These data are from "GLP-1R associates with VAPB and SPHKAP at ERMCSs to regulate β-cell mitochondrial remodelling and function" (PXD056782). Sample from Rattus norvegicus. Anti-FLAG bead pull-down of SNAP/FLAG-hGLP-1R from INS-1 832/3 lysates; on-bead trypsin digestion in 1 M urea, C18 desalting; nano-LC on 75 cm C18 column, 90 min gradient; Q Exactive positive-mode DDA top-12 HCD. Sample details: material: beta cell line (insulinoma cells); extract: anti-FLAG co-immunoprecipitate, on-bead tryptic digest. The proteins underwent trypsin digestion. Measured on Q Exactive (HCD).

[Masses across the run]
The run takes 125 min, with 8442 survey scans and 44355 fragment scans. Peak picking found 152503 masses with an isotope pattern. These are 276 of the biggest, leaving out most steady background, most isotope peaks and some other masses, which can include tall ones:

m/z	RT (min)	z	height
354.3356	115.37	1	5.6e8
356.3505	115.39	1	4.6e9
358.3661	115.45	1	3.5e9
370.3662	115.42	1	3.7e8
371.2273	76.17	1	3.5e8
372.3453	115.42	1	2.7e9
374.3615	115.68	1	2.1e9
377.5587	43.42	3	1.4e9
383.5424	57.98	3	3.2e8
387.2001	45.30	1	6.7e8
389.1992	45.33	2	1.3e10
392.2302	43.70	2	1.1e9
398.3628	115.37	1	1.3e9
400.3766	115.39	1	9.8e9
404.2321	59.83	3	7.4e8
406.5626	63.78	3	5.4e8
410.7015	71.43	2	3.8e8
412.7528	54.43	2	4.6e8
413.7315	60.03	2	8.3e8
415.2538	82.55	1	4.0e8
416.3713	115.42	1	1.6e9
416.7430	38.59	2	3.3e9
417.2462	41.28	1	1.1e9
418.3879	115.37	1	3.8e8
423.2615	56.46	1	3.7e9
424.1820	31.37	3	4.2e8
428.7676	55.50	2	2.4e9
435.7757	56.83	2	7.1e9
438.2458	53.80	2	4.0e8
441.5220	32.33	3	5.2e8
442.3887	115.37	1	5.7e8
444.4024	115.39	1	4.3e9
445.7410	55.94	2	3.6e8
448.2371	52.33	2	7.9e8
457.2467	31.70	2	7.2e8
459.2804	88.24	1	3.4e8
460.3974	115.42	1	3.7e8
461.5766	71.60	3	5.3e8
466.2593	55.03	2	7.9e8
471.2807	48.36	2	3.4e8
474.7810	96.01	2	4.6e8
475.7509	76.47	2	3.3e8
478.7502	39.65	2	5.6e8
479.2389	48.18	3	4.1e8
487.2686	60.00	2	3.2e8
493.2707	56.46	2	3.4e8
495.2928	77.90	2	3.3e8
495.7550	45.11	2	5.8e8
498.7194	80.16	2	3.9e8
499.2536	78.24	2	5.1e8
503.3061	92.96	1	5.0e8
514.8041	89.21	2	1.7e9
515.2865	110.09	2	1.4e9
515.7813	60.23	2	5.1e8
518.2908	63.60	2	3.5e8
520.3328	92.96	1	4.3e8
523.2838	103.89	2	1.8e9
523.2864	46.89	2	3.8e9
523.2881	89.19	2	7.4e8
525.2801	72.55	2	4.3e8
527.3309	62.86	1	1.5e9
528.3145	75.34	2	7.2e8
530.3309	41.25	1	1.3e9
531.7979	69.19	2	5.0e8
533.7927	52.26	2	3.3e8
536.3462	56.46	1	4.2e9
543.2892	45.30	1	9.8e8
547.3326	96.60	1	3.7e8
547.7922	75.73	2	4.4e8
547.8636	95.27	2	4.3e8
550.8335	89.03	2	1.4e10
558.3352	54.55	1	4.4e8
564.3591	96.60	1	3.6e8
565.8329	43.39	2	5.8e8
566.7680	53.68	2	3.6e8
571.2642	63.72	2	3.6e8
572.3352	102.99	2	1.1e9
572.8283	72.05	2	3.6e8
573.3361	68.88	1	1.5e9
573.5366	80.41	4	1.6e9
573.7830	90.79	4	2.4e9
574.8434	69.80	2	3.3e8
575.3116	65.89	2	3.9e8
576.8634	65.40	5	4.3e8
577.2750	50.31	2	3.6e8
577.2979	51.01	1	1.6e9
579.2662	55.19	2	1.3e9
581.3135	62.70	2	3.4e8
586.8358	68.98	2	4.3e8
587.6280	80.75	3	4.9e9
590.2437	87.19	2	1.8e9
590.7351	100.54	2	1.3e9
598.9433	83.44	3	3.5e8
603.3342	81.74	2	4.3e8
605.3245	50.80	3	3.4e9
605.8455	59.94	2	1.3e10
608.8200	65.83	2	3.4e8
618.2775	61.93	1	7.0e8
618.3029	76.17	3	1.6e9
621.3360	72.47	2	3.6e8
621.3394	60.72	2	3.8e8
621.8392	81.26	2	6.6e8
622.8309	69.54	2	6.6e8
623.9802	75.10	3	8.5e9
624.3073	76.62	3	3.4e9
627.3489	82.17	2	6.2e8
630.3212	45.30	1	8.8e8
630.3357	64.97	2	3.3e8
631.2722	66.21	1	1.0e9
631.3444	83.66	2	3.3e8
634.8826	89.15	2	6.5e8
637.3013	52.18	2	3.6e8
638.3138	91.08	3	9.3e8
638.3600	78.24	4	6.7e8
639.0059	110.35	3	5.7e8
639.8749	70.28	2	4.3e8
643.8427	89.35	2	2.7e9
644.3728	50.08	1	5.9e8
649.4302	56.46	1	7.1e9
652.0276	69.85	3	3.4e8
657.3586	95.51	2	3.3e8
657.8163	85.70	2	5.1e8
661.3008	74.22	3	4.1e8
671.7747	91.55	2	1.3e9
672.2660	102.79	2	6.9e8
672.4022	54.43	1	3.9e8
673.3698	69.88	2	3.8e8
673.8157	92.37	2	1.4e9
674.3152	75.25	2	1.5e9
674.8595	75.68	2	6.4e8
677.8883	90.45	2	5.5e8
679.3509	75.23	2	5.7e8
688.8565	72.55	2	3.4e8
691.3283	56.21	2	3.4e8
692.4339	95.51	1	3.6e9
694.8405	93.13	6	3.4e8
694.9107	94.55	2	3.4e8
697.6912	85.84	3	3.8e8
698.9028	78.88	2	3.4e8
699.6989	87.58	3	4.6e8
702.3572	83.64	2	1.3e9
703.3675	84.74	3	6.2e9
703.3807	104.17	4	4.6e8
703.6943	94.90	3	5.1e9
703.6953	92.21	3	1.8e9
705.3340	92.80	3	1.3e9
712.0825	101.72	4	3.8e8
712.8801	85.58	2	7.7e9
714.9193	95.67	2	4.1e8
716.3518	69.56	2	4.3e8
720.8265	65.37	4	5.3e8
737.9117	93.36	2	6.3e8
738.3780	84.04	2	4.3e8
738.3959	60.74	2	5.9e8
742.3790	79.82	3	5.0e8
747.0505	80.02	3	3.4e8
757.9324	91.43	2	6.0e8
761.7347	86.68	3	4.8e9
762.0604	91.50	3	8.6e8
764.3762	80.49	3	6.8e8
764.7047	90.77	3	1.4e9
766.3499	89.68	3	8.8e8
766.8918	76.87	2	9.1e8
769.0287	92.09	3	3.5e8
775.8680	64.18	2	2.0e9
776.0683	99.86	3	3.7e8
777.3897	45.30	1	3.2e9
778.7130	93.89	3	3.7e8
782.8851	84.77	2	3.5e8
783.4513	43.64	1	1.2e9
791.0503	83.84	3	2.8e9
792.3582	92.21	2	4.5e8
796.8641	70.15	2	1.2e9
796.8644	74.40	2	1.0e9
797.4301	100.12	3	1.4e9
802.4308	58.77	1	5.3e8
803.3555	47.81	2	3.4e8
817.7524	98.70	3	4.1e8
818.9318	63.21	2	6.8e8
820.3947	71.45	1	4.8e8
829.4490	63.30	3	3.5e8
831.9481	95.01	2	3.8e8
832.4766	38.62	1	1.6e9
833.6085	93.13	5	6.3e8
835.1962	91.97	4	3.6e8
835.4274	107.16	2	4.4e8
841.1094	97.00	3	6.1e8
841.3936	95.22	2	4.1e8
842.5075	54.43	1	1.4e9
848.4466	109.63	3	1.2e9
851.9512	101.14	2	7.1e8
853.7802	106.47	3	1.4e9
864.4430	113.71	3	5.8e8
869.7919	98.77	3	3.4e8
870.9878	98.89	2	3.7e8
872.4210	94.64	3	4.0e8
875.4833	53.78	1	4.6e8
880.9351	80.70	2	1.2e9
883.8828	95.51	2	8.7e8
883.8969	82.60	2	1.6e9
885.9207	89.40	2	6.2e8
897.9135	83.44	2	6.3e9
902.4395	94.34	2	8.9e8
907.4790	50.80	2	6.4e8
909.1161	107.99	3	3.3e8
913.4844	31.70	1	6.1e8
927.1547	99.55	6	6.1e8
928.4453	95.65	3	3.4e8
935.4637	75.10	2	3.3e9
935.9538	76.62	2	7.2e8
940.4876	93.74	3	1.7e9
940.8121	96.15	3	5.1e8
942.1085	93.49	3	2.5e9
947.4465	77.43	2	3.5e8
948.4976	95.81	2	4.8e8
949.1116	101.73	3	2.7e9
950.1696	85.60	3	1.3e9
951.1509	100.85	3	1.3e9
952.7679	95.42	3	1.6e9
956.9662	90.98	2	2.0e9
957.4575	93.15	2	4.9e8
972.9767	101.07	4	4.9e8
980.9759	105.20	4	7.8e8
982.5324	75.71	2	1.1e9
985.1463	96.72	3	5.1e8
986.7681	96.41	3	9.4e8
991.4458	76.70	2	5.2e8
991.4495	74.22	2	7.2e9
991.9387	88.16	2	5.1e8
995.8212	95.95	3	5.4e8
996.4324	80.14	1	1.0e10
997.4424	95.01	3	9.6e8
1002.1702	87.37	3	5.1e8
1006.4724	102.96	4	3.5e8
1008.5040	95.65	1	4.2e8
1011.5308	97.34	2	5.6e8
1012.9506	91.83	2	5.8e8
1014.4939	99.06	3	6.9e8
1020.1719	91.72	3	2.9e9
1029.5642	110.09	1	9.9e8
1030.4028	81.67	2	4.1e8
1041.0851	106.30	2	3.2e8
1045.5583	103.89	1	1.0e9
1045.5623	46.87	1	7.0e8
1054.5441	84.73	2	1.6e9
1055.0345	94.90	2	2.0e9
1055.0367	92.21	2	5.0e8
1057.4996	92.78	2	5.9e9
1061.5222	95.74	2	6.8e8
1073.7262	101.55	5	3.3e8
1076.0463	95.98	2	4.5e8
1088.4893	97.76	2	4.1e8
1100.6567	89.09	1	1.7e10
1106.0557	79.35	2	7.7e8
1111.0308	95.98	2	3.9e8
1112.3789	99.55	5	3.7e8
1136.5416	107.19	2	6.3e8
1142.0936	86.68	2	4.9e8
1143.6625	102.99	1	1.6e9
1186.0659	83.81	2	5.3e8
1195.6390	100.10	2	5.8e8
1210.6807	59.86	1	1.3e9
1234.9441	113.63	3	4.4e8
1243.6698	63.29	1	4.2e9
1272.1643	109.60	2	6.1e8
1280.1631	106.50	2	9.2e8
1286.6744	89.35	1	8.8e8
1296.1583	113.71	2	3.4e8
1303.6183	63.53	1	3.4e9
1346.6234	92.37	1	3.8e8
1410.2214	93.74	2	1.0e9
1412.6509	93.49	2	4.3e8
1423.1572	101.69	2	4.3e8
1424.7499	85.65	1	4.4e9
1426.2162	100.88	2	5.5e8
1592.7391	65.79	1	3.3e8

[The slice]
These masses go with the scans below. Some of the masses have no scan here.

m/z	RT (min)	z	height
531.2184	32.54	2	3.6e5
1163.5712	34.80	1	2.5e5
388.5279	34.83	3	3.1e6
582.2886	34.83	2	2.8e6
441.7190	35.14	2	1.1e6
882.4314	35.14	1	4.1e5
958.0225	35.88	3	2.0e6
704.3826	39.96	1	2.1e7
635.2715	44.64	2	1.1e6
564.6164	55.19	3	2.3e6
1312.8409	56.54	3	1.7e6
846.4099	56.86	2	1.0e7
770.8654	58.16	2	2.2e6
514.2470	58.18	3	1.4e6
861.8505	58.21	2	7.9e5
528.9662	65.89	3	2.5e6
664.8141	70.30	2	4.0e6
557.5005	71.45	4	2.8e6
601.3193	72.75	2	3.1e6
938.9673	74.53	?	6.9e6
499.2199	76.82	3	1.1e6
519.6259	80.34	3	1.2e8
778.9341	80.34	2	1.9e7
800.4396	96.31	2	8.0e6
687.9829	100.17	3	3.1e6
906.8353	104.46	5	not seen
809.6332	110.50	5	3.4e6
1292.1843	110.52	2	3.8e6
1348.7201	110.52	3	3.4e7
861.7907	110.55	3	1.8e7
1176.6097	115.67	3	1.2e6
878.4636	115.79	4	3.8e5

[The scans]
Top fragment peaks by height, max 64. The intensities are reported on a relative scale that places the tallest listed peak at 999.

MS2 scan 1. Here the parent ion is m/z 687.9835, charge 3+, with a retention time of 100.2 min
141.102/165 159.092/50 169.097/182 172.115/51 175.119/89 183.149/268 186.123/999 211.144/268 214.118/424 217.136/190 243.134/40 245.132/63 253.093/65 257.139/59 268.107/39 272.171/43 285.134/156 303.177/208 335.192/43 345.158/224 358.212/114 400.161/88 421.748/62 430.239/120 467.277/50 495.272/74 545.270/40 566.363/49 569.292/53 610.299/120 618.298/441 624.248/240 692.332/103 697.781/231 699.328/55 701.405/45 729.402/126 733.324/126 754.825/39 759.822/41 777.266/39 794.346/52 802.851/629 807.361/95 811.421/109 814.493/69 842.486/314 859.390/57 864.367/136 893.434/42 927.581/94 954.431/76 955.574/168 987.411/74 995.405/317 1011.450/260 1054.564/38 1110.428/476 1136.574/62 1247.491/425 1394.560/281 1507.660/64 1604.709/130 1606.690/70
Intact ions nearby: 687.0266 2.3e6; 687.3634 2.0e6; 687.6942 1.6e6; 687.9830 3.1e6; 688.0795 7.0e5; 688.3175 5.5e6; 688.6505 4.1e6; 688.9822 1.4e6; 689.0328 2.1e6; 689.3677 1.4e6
Rank 1: NVMIPIFHDMMDWEQR
Match confidence: 0.99
Competing matches: none found
Fragment annotation: y_1 (175.119), y_2 (303.177), y_4 (618.298), y_5 (733.324), y_6 (864.367), y_7 (995.405), y_8 (1110.428), y_9 (1247.491), y_9 2+ (624.248), y_10 (1394.560), y_10 2+ (697.781), y_12 2+ (802.851), y_13 2+ (859.390), b_2 (214.118), b_3 (345.158), a_2 (186.123), internal IP-CO (183.149), internal IP (211.144), internal MI-CO (217.136), internal MI (245.132), internal HD (253.093), internal FH-CO (257.139), internal FH (285.134), internal PIF (358.212), internal FHD (400.161), internal PIFH (495.272), internal PIFHD (610.299), Imm-W (159.092)

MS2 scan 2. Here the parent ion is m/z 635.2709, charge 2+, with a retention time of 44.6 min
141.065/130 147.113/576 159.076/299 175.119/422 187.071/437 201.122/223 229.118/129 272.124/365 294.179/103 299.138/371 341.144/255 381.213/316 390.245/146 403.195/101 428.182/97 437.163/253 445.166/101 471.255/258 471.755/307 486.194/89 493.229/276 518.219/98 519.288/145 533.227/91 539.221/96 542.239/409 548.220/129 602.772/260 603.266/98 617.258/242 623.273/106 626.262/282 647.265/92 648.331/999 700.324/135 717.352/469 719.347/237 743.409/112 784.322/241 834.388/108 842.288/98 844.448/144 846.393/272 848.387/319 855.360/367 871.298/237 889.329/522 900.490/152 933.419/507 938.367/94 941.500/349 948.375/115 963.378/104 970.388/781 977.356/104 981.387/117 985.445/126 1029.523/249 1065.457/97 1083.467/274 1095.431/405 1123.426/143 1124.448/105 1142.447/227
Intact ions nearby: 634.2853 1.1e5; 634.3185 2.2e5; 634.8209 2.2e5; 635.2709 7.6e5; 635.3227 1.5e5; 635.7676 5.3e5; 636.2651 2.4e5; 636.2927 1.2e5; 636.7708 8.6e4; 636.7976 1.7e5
Rank 1: GEIDAHEDSFK with a sodium ion in place of a proton (+21.982 Da); the site is not settled
Match confidence: 0.90
Competing matches: none found
Fragment annotation: y_1 (147.113), y_2 (294.179), y_3 (381.213), y_4 (518.219), y_5 (647.265), y_6 (784.322), y_7 (855.360), y_7 2+ (428.182), y_8 (970.388), y_9 (1083.467), y_9 2+ (542.239), b_2 (187.071), b_6 (623.273), b_8 (889.329), b_8 2+ (445.166), b_10 (1123.426), y_9-H2O (1065.457), y_9-H2O 2+ (533.227), a_2 (159.076), a_10 (1095.431), p-H2O 2+ (626.262)

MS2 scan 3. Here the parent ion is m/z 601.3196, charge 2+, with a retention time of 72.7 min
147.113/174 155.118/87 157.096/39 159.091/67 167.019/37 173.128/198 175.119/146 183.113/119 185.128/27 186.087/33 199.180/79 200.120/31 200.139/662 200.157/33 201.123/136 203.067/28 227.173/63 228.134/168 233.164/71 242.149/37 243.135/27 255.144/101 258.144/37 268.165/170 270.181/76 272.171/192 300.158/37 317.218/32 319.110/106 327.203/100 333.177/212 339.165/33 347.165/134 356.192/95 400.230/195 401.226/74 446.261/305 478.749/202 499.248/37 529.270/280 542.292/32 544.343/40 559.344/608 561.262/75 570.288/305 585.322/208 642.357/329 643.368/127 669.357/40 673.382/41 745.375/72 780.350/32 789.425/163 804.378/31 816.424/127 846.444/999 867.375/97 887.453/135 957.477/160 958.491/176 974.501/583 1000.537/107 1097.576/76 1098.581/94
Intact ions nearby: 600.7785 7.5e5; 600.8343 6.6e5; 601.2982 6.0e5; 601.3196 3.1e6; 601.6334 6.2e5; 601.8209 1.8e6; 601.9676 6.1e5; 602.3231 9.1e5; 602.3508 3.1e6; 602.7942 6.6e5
Rank 1: NLQGFLEQPR
Match confidence: 0.99
Competing matches: none found
Fragment annotation: y_1 (175.119), y_2 (272.171), y_3 (400.230), y_4 (529.270), y_5 (642.357), y_6 (789.425), y_7 (846.444), y_8 (974.501), b_2 (228.134), b_3 (356.192), y_2-NH3 (255.144), y_8-NH3 (957.477), y_8-H2O 2+ (478.749), b_3-NH3 (339.165), a_2 (200.139), internal QG (186.087), internal LQ (242.149), internal LE (243.135)

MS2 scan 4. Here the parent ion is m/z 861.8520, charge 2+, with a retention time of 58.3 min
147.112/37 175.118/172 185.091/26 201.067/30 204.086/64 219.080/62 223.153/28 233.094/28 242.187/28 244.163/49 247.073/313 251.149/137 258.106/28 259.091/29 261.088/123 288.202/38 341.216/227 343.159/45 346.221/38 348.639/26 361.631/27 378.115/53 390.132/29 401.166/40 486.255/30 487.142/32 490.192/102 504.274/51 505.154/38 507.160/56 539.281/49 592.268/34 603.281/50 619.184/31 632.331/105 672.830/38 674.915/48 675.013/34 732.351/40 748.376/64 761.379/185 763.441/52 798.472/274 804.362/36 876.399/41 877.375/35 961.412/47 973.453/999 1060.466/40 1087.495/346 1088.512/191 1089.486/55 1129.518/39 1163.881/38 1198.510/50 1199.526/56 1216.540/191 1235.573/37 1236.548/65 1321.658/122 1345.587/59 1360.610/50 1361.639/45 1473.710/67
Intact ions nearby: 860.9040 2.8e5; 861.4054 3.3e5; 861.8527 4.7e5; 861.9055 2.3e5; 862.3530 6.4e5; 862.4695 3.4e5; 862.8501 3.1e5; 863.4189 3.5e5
Rank 1: MDMEENPDEQSEIR
Match confidence: 0.99
Competing matches: none found
Fragment annotation: y_1 (175.118), y_2 (288.202), y_4 (504.274), y_5 (632.331), y_6 (761.379), y_7 (876.399), y_8 (973.453), y_9 (1087.495), y_10 (1216.540), y_11 (1345.587), b_2 (247.073), b_3 (378.115), b_4 (507.160), y_10-H2O (1198.510), y_10-NH3 (1199.526), a_2 (219.080), internal ME-CO (233.094), internal EQ (258.106), internal EE (259.091), internal ME (261.088), internal MEE (390.132), internal DMEE (505.154)

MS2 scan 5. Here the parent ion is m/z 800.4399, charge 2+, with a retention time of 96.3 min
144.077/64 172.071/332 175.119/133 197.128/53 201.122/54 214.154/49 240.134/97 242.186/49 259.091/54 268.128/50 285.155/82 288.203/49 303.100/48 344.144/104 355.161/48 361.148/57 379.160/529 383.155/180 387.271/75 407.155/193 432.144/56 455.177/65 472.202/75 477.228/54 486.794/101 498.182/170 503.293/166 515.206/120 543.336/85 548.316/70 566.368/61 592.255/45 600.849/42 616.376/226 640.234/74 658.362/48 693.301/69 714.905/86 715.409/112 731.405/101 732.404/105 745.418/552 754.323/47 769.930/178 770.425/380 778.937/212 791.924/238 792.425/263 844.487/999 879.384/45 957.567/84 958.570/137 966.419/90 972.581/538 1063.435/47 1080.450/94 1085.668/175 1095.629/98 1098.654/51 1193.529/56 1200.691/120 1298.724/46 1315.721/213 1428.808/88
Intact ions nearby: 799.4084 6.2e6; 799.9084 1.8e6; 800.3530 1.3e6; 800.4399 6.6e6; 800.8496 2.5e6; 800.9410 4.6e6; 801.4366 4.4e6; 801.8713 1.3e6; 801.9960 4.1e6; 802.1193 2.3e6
Rank 1: (carb)-QLDDLKVELSQLR
Match confidence: 0.50
Competing matches: none found
Fragment annotation: y_1 (175.119), y_2 (288.203), y_4 (503.293), y_5 (616.376), y_6 (745.418), y_7 (844.487), y_8 (972.581), y_8 2+ (486.794), y_9 (1085.668), y_9 2+ (543.336), y_10 (1200.691), y_10 2+ (600.849), y_11 (1315.721), y_11 2+ (658.362), y_12 (1428.808), y_12 2+ (714.905), b_1 (172.071), b_2 (285.155), b_4 (515.206), b_2-NH3 (268.128), b_3-NH3 (383.155), b_4-NH3 (498.182), a_1 (144.077), p-NH3 2+ (791.924), internal LS (201.122), internal LK (242.186), internal LDD (344.144), y_12 2+ iso1 (715.409), p-NH3 2+ iso1 (792.425)

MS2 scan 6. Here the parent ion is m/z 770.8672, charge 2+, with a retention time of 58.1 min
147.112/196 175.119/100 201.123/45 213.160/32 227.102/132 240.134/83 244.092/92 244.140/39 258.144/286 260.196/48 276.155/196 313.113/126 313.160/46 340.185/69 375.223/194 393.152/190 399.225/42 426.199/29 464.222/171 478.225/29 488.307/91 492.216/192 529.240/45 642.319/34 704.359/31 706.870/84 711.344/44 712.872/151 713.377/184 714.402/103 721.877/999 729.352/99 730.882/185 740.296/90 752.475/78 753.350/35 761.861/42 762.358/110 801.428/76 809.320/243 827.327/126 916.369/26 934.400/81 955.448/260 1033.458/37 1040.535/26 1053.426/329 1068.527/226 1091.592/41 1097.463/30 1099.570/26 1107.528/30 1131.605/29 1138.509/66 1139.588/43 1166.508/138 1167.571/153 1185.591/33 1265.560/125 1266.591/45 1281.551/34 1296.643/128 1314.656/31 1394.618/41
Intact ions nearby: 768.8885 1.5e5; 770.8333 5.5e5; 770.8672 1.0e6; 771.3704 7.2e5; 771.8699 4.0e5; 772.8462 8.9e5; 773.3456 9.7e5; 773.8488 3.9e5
Rank 1: RSS(ph)SELSPEIVEK
Match confidence: 0.65
Competing matches: RSSS(ph)ELSPEIVEK 0.30
The fragments leave the site open.
Fragment annotation for the first candidate: y_1 (147.112), y_2 (276.155), y_3 (375.223), y_4 (488.307), y_6 (714.402), y_7 (801.428), b_2 (244.140), b_6 (740.296), b_7 (827.327), b_9 (1053.426), b_10 (1166.508), b_12 (1394.618), y_2-H2O (258.144), b_3-H3PO4 (313.160), b_5-H3PO4 (529.240), b_6-H3PO4 (642.319), b_7-H3PO4 (729.352), b_7-H2O (809.320), b_9-H3PO4 (955.448), b_9-H3PO4 2+ (478.225), b_10-H3PO4 (1068.527), b_12-H3PO4 (1296.643), a_10 (1138.509), p-H3PO4 2+ (721.877), p-H2O 2+ (761.861), p-NH3 2+ (762.358), internal LS (201.123), internal IV (213.160), internal PE (227.102), internal PEI (340.185)

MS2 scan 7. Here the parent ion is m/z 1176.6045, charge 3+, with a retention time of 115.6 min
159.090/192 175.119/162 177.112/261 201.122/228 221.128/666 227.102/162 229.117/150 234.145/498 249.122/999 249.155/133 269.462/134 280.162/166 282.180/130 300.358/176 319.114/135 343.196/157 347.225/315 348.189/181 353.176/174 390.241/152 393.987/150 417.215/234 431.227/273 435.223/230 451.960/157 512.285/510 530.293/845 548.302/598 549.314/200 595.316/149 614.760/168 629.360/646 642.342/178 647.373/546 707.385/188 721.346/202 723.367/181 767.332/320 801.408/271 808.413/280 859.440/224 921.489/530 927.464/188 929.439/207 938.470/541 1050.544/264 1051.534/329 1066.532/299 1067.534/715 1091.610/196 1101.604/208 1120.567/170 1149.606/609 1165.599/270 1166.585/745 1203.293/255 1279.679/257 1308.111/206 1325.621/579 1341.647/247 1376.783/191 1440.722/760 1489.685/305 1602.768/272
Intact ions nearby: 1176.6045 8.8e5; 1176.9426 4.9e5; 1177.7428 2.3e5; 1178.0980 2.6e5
Rank 1: TFVSLVPTSAHTGDGM(ox)GSLIYLLVELTQTMLSK picked at isotope +2
Match confidence: 0.75
Competing matches: TFVSLVPTSAHTGDGMGSLIYLLVELTQTM(ox)LSK picked at isotope +2 0.05
The fragments leave the site open.
Fragment annotation for the first candidate: y_2 (234.145), y_3 (347.225), y_6 (707.385), y_7 (808.413), y_8 (921.489), y_9 (1050.544), y_10 (1149.606), b_2 (249.122), b_3 (348.189), b_4 (435.223), b_5 (548.302), b_6 (647.373), b_4-H2O (417.215), b_5-H2O (530.293), b_6-H2O (629.360), a_2 (221.128), internal LTQ (343.196)

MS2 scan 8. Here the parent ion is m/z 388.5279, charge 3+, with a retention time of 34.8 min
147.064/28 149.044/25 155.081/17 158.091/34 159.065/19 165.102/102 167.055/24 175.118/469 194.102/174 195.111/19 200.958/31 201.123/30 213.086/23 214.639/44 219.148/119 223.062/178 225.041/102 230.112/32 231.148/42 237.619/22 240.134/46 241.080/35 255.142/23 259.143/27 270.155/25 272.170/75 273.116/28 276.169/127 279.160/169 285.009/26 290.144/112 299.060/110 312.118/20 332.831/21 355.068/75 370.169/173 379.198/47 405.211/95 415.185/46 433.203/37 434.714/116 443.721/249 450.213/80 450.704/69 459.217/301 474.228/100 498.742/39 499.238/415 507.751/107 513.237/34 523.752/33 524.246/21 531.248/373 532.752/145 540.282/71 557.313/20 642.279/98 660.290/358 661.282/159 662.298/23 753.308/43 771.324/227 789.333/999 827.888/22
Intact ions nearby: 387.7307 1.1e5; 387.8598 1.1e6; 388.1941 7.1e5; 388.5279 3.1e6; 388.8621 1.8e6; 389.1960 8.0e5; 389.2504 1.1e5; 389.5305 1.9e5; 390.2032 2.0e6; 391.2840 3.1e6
Rank 1: VFKEEGSPDR
Match confidence: 0.99
Competing matches: none found
Fragment annotation: y_1 (175.118), y_2 (290.144), y_3 2+ (194.102), y_4 (474.228), y_4 2+ (237.619), y_5 (531.248), y_6 (660.290), y_7 (789.333), y_8 2+ (459.217), y_9 2+ (532.752), y_1-NH3 (158.091), y_2-NH3 (273.116), y_3-NH3 (370.169), y_5-H2O (513.237), y_6-H2O (642.279), y_7-H2O (771.324), y_8-H2O 2+ (450.213), y_8-NH3 2+ (450.704), y_9-H2O 2+ (523.752), a_2 (219.148), internal PD (213.086), internal FK (276.169), internal FKE (405.211)

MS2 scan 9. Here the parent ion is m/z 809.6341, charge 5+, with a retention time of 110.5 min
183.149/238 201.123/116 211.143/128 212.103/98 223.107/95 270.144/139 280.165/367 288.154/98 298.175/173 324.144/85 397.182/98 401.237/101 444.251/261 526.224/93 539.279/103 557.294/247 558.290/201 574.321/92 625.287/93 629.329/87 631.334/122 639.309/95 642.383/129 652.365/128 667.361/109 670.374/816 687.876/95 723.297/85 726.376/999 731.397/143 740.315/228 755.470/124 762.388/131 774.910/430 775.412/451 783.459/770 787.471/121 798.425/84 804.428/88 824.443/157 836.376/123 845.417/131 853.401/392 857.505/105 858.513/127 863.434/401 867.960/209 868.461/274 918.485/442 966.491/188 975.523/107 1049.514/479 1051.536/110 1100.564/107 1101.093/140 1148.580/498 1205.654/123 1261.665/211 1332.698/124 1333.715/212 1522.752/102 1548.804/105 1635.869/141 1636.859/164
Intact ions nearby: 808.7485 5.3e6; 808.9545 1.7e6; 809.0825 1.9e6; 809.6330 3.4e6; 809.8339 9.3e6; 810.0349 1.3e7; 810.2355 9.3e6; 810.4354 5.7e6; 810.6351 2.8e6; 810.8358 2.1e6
Rank 1: DKAELILPNGQEVDIPISYLTSVSSLIVWHPANPAEK
Match confidence: 0.99
Competing matches: none found
Fragment annotation: y_5 (558.290), y_6 (629.329), y_7 (726.376), y_8 (863.434), y_9 (1049.514), y_10 (1148.580), y_11 (1261.665), y_11 2+ (631.334), y_12 2+ (687.876), y_13 2+ (731.397), y_14 (1548.804), y_14 2+ (774.910), y_15 2+ (824.443), y_16 2+ (867.960), y_17 2+ (918.485), b_5 (557.294), b_6 (670.374), b_7 (783.459), b_15 (1635.869), y_8-H2O (845.417), b_5-H2O (539.279), b_5-H2O 2+ (270.144), b_6-H2O (652.365), a_6 (642.383), internal LP-CO (183.149), internal IS (201.123), internal LP (211.143), internal PN (212.103), internal PIS-H2O (280.165), internal TSV (288.154), internal PIS (298.175), internal WH (324.144), internal PNGQ (397.182), internal LTSV (401.237), internal PNGQE (526.224), internal PISYL (574.321), y_14 2+ iso1 (775.412), y_16 2+ iso1 (868.461), b_15 iso1 (1636.859)

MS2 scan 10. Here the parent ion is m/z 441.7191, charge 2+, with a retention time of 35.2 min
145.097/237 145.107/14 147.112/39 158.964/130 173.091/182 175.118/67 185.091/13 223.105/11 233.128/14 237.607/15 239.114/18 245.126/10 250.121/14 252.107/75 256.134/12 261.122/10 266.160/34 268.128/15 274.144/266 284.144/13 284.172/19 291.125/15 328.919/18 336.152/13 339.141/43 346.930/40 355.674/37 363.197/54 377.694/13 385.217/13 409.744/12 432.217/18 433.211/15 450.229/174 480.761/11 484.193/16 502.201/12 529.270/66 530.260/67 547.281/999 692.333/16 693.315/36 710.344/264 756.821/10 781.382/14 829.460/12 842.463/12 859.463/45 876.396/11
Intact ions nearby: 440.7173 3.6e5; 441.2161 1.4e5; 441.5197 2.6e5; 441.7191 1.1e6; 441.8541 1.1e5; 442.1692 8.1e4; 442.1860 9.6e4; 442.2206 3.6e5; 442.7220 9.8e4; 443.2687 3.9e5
Rank 1: TAYPSTSR
Match confidence: 0.99
Competing matches: none found
Fragment annotation: y_1 (175.118), y_3 (363.197), y_4 (450.229), y_5 (547.281), y_5 2+ (274.144), y_6 (710.344), y_6 2+ (355.674), y_7 (781.382), b_2 (173.091), b_3 (336.152), b_4 (433.211), y_2-NH3 (245.126), y_4-H2O (432.217), y_5-H2O (529.270), y_5-NH3 (530.260), y_6-H2O (692.333), y_6-NH3 (693.315), a_2 (145.097), internal PS (185.091), internal YP-CO (233.128), internal YP (261.122)

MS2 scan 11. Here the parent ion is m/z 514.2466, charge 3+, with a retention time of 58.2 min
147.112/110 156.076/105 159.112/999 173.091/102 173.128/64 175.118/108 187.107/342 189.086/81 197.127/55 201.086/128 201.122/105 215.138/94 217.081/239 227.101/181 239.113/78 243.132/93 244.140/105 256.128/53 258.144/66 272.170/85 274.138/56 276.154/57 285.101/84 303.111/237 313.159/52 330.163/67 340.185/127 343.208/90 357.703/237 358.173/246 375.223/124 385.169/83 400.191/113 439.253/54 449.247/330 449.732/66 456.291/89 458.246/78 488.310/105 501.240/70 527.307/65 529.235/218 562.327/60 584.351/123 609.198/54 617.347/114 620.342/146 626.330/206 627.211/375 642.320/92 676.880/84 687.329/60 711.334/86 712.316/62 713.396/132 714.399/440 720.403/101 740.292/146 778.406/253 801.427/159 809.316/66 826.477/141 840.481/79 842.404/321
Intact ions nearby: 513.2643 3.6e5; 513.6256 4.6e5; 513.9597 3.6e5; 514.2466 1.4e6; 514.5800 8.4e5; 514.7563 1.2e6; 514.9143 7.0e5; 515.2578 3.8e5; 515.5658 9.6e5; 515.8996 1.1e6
Rank 1: RSS(ph)SELSPEIVEK
Match confidence: 0.75
Competing matches: RS(ph)SSELSPEIVEK 0.15; RSSS(ph)ELSPEIVEK 0.10
The fragments leave the site open.
Fragment annotation for the first candidate: y_1 (147.112), y_2 (276.154), y_3 (375.223), y_4 (488.310), y_5 (617.347), y_6 (714.399), y_6 2+ (357.703), y_7 (801.427), b_2 (244.140), b_5 (627.211), b_6 (740.292), y_2-H2O (258.144), y_8-NH3 2+ (449.247), b_3-H3PO4 (313.159), b_4-H3PO4 (400.191), b_5-H3PO4 (529.235), b_5-H2O (609.198), b_6-H3PO4 (642.320), b_7-H2O (809.316), internal SEL (330.163), internal PEI (340.185), internal PEIV (439.253)

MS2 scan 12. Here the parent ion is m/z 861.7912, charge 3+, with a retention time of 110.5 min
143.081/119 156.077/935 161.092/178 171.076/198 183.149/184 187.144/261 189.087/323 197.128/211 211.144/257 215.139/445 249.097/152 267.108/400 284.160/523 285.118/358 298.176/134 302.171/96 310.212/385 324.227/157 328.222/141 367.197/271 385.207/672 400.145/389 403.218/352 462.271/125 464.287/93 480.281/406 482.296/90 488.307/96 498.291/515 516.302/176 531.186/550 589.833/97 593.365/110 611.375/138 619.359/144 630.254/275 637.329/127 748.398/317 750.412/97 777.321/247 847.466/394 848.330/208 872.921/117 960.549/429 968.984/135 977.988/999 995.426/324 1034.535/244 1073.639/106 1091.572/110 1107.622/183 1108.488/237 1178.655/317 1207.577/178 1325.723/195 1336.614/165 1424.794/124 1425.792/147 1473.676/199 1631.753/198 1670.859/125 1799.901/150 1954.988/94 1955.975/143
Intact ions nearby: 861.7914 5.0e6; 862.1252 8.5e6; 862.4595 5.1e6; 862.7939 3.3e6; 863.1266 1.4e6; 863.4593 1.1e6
Rank 1: STLTLIPLLGTHEVIFAFVMDEH
Match confidence: 0.99
Competing matches: none found
Fragment annotation: y_1 (156.077), y_2 (285.118), y_3 (400.145), y_4 (531.186), y_5 (630.254), y_6 (777.321), y_8 (995.426), y_10 (1207.577), y_11 (1336.614), y_12 (1473.676), y_14 (1631.753), y_15 2+ (872.921), y_17 2+ (977.988), y_18 2+ (1034.535), b_2 (189.087), b_3 (302.171), b_4 (403.218), b_5 (516.302), y_2-H2O (267.108), y_17-H2O 2+ (968.984), b_2-H2O (171.076), b_3-H2O (284.160), b_4-H2O (385.207), b_5-H2O (498.291), b_6-H2O (611.375), a_2 (161.092), a_5 (488.307), internal IP-CO (183.149), internal TL-CO (187.144), internal TL-H2O (197.128), internal IP (211.144), internal TL (215.139), internal LTL-H2O (310.212), internal LIP (324.227), internal LTL (328.222), internal PLLGT (482.296), internal PLLGTH (619.359)

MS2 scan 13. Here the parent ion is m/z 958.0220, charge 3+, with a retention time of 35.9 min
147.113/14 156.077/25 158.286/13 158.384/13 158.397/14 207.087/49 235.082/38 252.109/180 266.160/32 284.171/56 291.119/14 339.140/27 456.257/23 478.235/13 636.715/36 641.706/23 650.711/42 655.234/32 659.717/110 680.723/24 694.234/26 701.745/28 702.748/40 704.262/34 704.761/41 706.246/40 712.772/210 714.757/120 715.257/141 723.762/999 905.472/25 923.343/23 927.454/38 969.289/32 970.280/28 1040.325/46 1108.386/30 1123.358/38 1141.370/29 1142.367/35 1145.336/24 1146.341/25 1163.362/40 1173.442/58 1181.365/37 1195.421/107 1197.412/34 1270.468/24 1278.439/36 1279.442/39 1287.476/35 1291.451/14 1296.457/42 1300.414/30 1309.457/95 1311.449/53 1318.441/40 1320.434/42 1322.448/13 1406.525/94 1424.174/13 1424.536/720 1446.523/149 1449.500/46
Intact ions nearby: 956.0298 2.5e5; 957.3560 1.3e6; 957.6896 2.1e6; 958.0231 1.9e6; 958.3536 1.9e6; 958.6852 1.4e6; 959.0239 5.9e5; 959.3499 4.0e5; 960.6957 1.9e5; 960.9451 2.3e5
Rank 1: not identified

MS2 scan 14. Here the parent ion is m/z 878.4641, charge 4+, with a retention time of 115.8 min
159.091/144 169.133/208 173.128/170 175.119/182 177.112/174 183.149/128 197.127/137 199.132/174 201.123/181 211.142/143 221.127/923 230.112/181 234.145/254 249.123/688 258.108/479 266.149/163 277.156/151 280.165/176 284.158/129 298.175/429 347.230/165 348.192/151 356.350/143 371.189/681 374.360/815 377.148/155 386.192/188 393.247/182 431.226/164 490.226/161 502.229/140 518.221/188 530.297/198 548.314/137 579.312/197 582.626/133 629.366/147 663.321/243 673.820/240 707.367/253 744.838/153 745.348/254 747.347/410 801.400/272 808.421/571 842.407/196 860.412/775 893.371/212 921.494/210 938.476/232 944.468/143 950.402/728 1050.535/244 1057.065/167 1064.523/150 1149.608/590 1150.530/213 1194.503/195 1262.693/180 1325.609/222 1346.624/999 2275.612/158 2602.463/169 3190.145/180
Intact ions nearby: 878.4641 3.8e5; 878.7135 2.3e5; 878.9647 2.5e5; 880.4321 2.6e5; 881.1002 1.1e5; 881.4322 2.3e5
Rank 1: TFVSLVPTSAHTGDGMGSLIYLLVELTQTMLSK picked at isotope +1
Match confidence: 0.90
Competing matches: none found
Fragment annotation: y_2 (234.145), y_3 (347.230), y_5 (579.312), y_6 (707.367), y_7 (808.421), y_8 (921.494), y_9 (1050.535), y_10 (1149.608), y_11 (1262.693), b_2 (249.123), b_3 (348.192), b_5 (548.314), b_16 2+ (801.400), b_5-H2O (530.297), b_6-H2O (629.366), a_2 (221.127), internal VPT-H2O (280.165), internal VPT (298.175)

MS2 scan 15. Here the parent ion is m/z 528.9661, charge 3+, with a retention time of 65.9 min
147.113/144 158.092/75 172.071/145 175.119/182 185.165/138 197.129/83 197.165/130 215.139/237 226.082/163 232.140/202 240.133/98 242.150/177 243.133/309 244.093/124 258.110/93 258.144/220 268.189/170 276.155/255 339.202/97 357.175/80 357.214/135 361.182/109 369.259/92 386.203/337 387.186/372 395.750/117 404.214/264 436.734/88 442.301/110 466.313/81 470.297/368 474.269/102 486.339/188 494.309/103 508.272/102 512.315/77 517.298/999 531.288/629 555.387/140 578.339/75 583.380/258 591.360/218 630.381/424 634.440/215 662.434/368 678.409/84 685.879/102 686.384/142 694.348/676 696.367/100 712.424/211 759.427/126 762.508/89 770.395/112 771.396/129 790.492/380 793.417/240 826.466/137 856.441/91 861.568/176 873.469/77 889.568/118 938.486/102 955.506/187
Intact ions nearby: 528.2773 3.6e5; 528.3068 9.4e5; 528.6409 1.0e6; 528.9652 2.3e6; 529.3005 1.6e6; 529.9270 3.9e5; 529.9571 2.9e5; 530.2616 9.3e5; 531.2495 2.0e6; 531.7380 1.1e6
Rank 1: KVEILENEIIQEK
Match confidence: 0.99
Competing matches: none found
Fragment annotation: y_1 (147.113), y_2 (276.155), y_3 (404.214), y_4 (517.298), y_5 (630.381), y_6 (759.427), y_7 (873.469), b_3 (357.214), b_4 (470.297), b_5 (583.380), b_6 (712.424), b_7 (826.466), b_8 (955.506), y_2-H2O (258.144), y_3-H2O (386.203), y_3-NH3 (387.186), y_7-NH3 (856.441), b_3-H2O (339.202), b_8-NH3 (938.486), a_4 (442.301), a_5 (555.387), internal LEN (357.175)

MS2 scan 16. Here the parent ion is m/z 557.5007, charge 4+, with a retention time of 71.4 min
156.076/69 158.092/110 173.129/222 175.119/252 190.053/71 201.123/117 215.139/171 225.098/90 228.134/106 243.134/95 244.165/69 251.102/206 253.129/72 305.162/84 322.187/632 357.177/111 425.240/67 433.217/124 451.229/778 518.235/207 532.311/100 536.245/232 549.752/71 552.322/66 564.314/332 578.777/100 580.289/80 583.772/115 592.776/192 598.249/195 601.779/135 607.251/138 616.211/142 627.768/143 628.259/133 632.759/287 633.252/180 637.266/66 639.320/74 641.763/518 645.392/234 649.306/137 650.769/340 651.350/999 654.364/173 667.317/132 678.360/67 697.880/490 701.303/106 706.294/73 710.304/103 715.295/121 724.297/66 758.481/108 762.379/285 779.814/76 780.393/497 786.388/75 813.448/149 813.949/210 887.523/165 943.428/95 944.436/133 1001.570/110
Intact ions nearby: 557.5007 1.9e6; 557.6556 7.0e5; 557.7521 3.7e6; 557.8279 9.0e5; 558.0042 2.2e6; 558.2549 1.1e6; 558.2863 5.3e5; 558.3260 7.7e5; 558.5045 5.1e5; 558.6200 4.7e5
Rank 1: ELSHS(ph)PPRDNSFESLEFR
Match confidence: 0.60
Competing matches: ELS(ph)HSPPRDNSFESLEFR 0.35
The fragments leave the site open.
Fragment annotation for the first candidate: y_1 (175.119), y_2 (322.187), y_3 (451.229), y_4 (564.314), y_5 (651.350), y_6 (780.393), b_2 (243.134), b_10 2+ (607.251), b_11 2+ (650.769), b_12 2+ (724.297), y_1-NH3 (158.092), y_2-NH3 (305.162), y_3-H2O (433.217), y_6-H2O (762.379), b_5-H3PO4 (536.245), b_5-H2O (616.211), b_10-H2O 2+ (598.249), b_11-H3PO4 2+ (601.779), b_11-H2O 2+ (641.763), b_12-H2O 2+ (715.295), b_13-H2O 2+ (779.814), a_2 (215.139), internal LS-CO (173.129), internal LS (201.123), internal SH (225.098), internal PPRDNS (667.317)

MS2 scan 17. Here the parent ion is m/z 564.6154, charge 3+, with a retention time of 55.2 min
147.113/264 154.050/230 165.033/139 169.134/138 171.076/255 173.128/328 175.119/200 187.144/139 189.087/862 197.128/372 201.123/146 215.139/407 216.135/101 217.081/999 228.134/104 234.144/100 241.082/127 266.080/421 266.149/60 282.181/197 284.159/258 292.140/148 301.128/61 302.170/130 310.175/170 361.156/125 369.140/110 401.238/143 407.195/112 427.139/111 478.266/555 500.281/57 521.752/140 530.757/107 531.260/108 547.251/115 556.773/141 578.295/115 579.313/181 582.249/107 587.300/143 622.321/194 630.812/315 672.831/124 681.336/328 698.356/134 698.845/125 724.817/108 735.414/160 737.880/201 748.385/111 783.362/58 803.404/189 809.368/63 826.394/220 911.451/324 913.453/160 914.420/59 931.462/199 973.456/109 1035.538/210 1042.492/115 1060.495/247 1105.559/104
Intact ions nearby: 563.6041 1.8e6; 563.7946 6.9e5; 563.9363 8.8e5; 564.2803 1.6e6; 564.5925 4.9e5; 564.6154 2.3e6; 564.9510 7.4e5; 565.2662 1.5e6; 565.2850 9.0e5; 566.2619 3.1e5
Rank 1: SELTSIEQSHTPAYK picked at isotope +1
Match confidence: 0.99
Competing matches: none found
Fragment annotation: y_1 (147.113), y_2 (310.175), y_4 (478.266), y_5 (579.313), y_7 (803.404), y_8 (931.462), y_9 (1060.495), y_9 2+ (530.757), y_10 2+ (587.300), y_11 2+ (630.812), y_12 2+ (681.336), y_13 2+ (737.880), b_2 (217.081), y_6-H2O (698.356), y_8-H2O (913.453), y_9-H2O (1042.492), y_9-H2O 2+ (521.752), y_10-H2O 2+ (578.295), y_12-NH3 2+ (672.831), a_2 (189.087), a_3 (302.170), internal SI-CO (173.128), internal LT-CO (187.144), internal LT-H2O (197.128), internal SI (201.123), internal LT (215.139), y_9 2+ iso1 (531.260)

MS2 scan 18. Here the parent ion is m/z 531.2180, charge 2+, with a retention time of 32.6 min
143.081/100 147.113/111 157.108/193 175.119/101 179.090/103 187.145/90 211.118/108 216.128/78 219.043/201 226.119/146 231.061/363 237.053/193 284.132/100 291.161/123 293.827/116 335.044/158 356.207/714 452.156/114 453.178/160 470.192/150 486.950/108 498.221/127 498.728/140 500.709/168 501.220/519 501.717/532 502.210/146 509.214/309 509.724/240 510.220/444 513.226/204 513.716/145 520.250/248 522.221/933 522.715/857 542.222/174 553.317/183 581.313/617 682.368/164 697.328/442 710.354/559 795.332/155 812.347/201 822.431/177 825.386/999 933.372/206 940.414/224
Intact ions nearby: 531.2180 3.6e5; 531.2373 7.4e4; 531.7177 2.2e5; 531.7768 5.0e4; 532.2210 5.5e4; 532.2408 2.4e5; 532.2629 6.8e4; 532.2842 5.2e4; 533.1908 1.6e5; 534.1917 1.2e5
Rank 1: GAARPQEDDC
Match confidence: 0.75
Competing matches: none found
Fragment annotation: y_2 (237.053), y_8 (933.372), b_4 (356.207), b_6 (581.313), b_6 2+ (291.161), b_7 (710.354), b_8 (825.386), b_9 (940.414), y_2-H2O (219.043), a_6 (553.317), p-H2O 2+ (522.221), p-NH3 2+ (522.715), internal AA (143.081), internal PQ (226.119), internal DD (231.061)

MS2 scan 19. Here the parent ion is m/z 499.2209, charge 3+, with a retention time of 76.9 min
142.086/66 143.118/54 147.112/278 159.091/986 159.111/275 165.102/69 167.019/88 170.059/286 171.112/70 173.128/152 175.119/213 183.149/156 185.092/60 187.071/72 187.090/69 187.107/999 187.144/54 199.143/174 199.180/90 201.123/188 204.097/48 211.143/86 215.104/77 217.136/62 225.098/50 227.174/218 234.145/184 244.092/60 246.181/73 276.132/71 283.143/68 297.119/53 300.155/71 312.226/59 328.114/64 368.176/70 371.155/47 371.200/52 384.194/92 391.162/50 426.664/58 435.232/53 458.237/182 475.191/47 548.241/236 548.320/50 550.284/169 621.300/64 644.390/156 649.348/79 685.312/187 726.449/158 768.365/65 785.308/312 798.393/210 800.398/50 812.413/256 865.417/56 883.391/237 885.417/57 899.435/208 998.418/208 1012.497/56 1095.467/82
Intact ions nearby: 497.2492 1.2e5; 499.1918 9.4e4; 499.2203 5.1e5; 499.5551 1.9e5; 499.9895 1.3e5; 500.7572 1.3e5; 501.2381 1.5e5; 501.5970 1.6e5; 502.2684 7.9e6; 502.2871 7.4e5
Rank 1: DVWPDDFYSHSK
Match confidence: 0.99
Competing matches: none found
Fragment annotation: y_1 (147.112), y_2 (234.145), y_3 (371.200), y_4 (458.237), y_5 (621.300), y_6 (768.365), y_7 (883.391), y_8 (998.418), y_9 (1095.467), y_9 2+ (548.241), b_2 (215.104), a_2 (187.107), internal PDD (328.114), internal YSHS (475.191), Imm-W (159.091)

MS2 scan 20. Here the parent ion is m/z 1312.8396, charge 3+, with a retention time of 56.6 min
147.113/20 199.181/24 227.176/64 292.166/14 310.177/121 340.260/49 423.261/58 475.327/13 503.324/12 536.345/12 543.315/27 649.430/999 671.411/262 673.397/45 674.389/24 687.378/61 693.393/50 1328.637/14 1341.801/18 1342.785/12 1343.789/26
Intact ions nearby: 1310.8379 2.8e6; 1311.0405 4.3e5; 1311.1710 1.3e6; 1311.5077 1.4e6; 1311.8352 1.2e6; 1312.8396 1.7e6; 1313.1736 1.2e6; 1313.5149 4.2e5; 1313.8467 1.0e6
Rank 1: unknown

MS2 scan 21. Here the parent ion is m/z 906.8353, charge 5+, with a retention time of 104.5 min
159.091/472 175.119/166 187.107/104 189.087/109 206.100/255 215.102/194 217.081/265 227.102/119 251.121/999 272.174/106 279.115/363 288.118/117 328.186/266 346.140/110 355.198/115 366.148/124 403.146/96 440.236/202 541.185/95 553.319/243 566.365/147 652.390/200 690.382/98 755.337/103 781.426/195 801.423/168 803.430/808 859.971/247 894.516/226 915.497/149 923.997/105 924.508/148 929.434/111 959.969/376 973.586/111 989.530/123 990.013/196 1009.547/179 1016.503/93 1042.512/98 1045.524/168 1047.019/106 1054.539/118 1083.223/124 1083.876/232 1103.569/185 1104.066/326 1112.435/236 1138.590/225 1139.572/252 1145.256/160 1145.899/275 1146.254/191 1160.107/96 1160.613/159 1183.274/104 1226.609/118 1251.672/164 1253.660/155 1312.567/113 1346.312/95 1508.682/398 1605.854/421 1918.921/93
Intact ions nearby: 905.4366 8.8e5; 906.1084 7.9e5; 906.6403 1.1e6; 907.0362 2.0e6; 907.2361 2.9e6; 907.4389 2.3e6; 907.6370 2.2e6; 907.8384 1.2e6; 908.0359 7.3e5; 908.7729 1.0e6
Rank 1: MFSEADACELWIDEKEQWLNNMQIPEKLEDLEVIQHR
Match confidence: 0.99
Competing matches: none found
Fragment annotation: y_1 (175.119), y_3 (440.236), y_4 (553.319), y_5 (652.390), y_6 (781.426), y_7 (894.516), y_8 (1009.547), y_9 (1138.590), y_10 (1251.672), y_11 2+ (690.382), y_13 (1605.854), y_13 2+ (803.430), y_14 2+ (859.971), y_15 2+ (923.997), y_16 2+ (989.530), y_18 2+ (1103.569), y_19 2+ (1160.107), y_25 3+ (1045.524), y_26 3+ (1083.223), y_27 3+ (1145.256), b_2 (279.115), b_3 (366.148), y_15-NH3 2+ (915.497), a_2 (251.121), internal SE-CO (189.087), internal SE (217.081), internal PE (227.102), internal SEA (288.118), internal CEL (346.140), internal PEK (355.198), internal SEAD (403.146), Imm-W (159.091), y_18 2+ iso1 (1104.066), y_19 2+ iso1 (1160.613)

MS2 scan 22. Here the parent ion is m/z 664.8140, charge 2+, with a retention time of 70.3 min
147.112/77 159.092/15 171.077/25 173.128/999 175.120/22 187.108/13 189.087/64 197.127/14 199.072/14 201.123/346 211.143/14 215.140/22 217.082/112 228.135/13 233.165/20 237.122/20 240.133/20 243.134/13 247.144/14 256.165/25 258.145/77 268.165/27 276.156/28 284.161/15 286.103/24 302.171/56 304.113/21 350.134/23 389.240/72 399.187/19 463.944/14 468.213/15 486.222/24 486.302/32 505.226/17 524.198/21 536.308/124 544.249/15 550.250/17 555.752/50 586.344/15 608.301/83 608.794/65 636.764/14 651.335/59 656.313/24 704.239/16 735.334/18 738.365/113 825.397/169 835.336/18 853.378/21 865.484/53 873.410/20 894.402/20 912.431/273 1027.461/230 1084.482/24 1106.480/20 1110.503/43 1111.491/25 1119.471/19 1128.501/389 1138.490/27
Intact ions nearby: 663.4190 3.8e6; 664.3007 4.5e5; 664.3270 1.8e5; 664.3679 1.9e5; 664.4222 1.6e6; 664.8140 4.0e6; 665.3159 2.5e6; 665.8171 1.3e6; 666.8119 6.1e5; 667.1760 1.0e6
Rank 1: SLTDSSSDFLEK
Match confidence: 0.99
Competing matches: none found
Fragment annotation: y_1 (147.112), y_2 (276.156), y_3 (389.240), y_4 (536.308), y_5 (651.335), y_6 (738.365), y_7 (825.397), y_8 (912.431), y_9 (1027.461), y_10 (1128.501), b_2 (201.123), b_3 (302.171), y_2-H2O (258.145), y_9-H2O 2+ (505.226), y_10-H2O (1110.503), y_10-H2O 2+ (555.752), b_3-H2O (284.161), b_4-H2O (399.187), b_5-H2O (486.222), a_2 (173.128), internal TD-CO (189.087), internal LT-H2O (197.127), internal TD-H2O (199.072), internal LT (215.140), internal TD (217.082), internal LE (243.134), internal TDS-H2O (286.103), internal TDS (304.113), internal SDF (350.134)

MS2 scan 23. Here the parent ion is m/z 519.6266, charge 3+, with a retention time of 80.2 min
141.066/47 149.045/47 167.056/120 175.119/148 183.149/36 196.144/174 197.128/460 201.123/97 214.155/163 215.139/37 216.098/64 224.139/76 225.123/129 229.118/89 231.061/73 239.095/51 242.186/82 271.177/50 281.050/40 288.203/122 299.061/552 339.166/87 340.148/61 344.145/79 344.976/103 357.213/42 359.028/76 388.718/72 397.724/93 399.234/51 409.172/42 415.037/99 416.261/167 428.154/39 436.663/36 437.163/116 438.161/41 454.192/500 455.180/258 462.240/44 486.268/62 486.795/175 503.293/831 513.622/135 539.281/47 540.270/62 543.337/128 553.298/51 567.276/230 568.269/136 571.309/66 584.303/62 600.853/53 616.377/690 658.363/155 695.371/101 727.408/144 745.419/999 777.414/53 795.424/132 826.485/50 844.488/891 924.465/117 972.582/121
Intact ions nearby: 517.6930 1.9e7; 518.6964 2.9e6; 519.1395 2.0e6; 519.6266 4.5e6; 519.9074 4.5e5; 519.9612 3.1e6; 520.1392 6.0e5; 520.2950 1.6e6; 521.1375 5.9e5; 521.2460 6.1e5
Rank 1: QLDDLKVELSQLR
Match confidence: 0.99
Competing matches: none found
Fragment annotation: y_1 (175.119), y_2 (288.203), y_3 (416.261), y_4 (503.293), y_5 (616.377), y_6 (745.419), y_7 (844.488), y_8 (972.582), y_8 2+ (486.795), y_9 2+ (543.337), y_10 2+ (600.853), y_11 2+ (658.363), b_10 2+ (571.309), y_2-NH3 (271.177), y_3-NH3 (399.234), y_4-NH3 (486.268), y_6-H2O (727.408), y_7-H2O (826.485), b_2-H2O (224.139), b_2-NH3 (225.123), b_3-H2O (339.166), b_3-NH3 (340.148), b_4-H2O (454.192), b_4-NH3 (455.180), b_5-H2O (567.276), b_6-H2O (695.371), b_7-NH3 (795.424), b_7-H2O 2+ (397.724), b_8-NH3 (924.465), b_8-H2O 2+ (462.240), a_2 (214.155), p-H2O 3+ (513.622), internal LS (201.123), internal SQ (216.098), internal LD (229.118), internal DD (231.061), internal LK (242.186), internal LDD (344.145), internal DLK (357.213)

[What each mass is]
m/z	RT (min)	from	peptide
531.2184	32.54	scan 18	GAARPQEDDC (uncertain)
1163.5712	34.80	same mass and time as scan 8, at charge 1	VFKEEGSPDR
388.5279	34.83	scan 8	VFKEEGSPDR
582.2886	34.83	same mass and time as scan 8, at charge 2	VFKEEGSPDR
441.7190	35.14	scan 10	TAYPSTSR
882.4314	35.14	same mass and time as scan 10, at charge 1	TAYPSTSR
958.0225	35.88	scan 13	not assigned
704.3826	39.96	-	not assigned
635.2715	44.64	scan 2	GEIDAHEDSFK, carrying a sodium ion in place of a proton (+21.982 Da) at an undetermined site
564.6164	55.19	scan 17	SELTSIEQSHTPAYK picked at isotope +1
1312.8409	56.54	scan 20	not assigned
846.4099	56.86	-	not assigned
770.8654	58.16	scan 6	RSS(ph)SELSPEIVEK (site uncertain)
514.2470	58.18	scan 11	RSS(ph)SELSPEIVEK (site uncertain)
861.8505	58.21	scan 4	MDMEENPDEQSEIR
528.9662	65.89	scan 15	KVEILENEIIQEK
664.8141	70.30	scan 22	SLTDSSSDFLEK
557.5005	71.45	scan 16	ELSHS(ph)PPRDNSFESLEFR (site uncertain)
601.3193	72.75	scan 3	NLQGFLEQPR
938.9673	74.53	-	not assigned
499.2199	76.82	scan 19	DVWPDDFYSHSK
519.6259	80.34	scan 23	QLDDLKVELSQLR
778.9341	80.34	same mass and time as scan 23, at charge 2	QLDDLKVELSQLR
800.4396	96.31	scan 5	(carb)-QLDDLKVELSQLR (uncertain)
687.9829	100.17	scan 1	NVMIPIFHDMMDWEQR
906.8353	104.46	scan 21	MFSEADACELWIDEKEQWLNNMQIPEKLEDLEVIQHR
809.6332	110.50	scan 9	DKAELILPNGQEVDIPISYLTSVSSLIVWHPANPAEK
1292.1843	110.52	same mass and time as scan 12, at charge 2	STLTLIPLLGTHEVIFAFVMDEH
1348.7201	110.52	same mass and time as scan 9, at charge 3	DKAELILPNGQEVDIPISYLTSVSSLIVWHPANPAEK
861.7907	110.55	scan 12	STLTLIPLLGTHEVIFAFVMDEH
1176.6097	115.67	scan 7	TFVSLVPTSAHTGDGM(ox)GSLIYLLVELTQTMLSK picked at isotope +2 (uncertain)
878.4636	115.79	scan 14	TFVSLVPTSAHTGDGMGSLIYLLVELTQTMLSK picked at isotope +1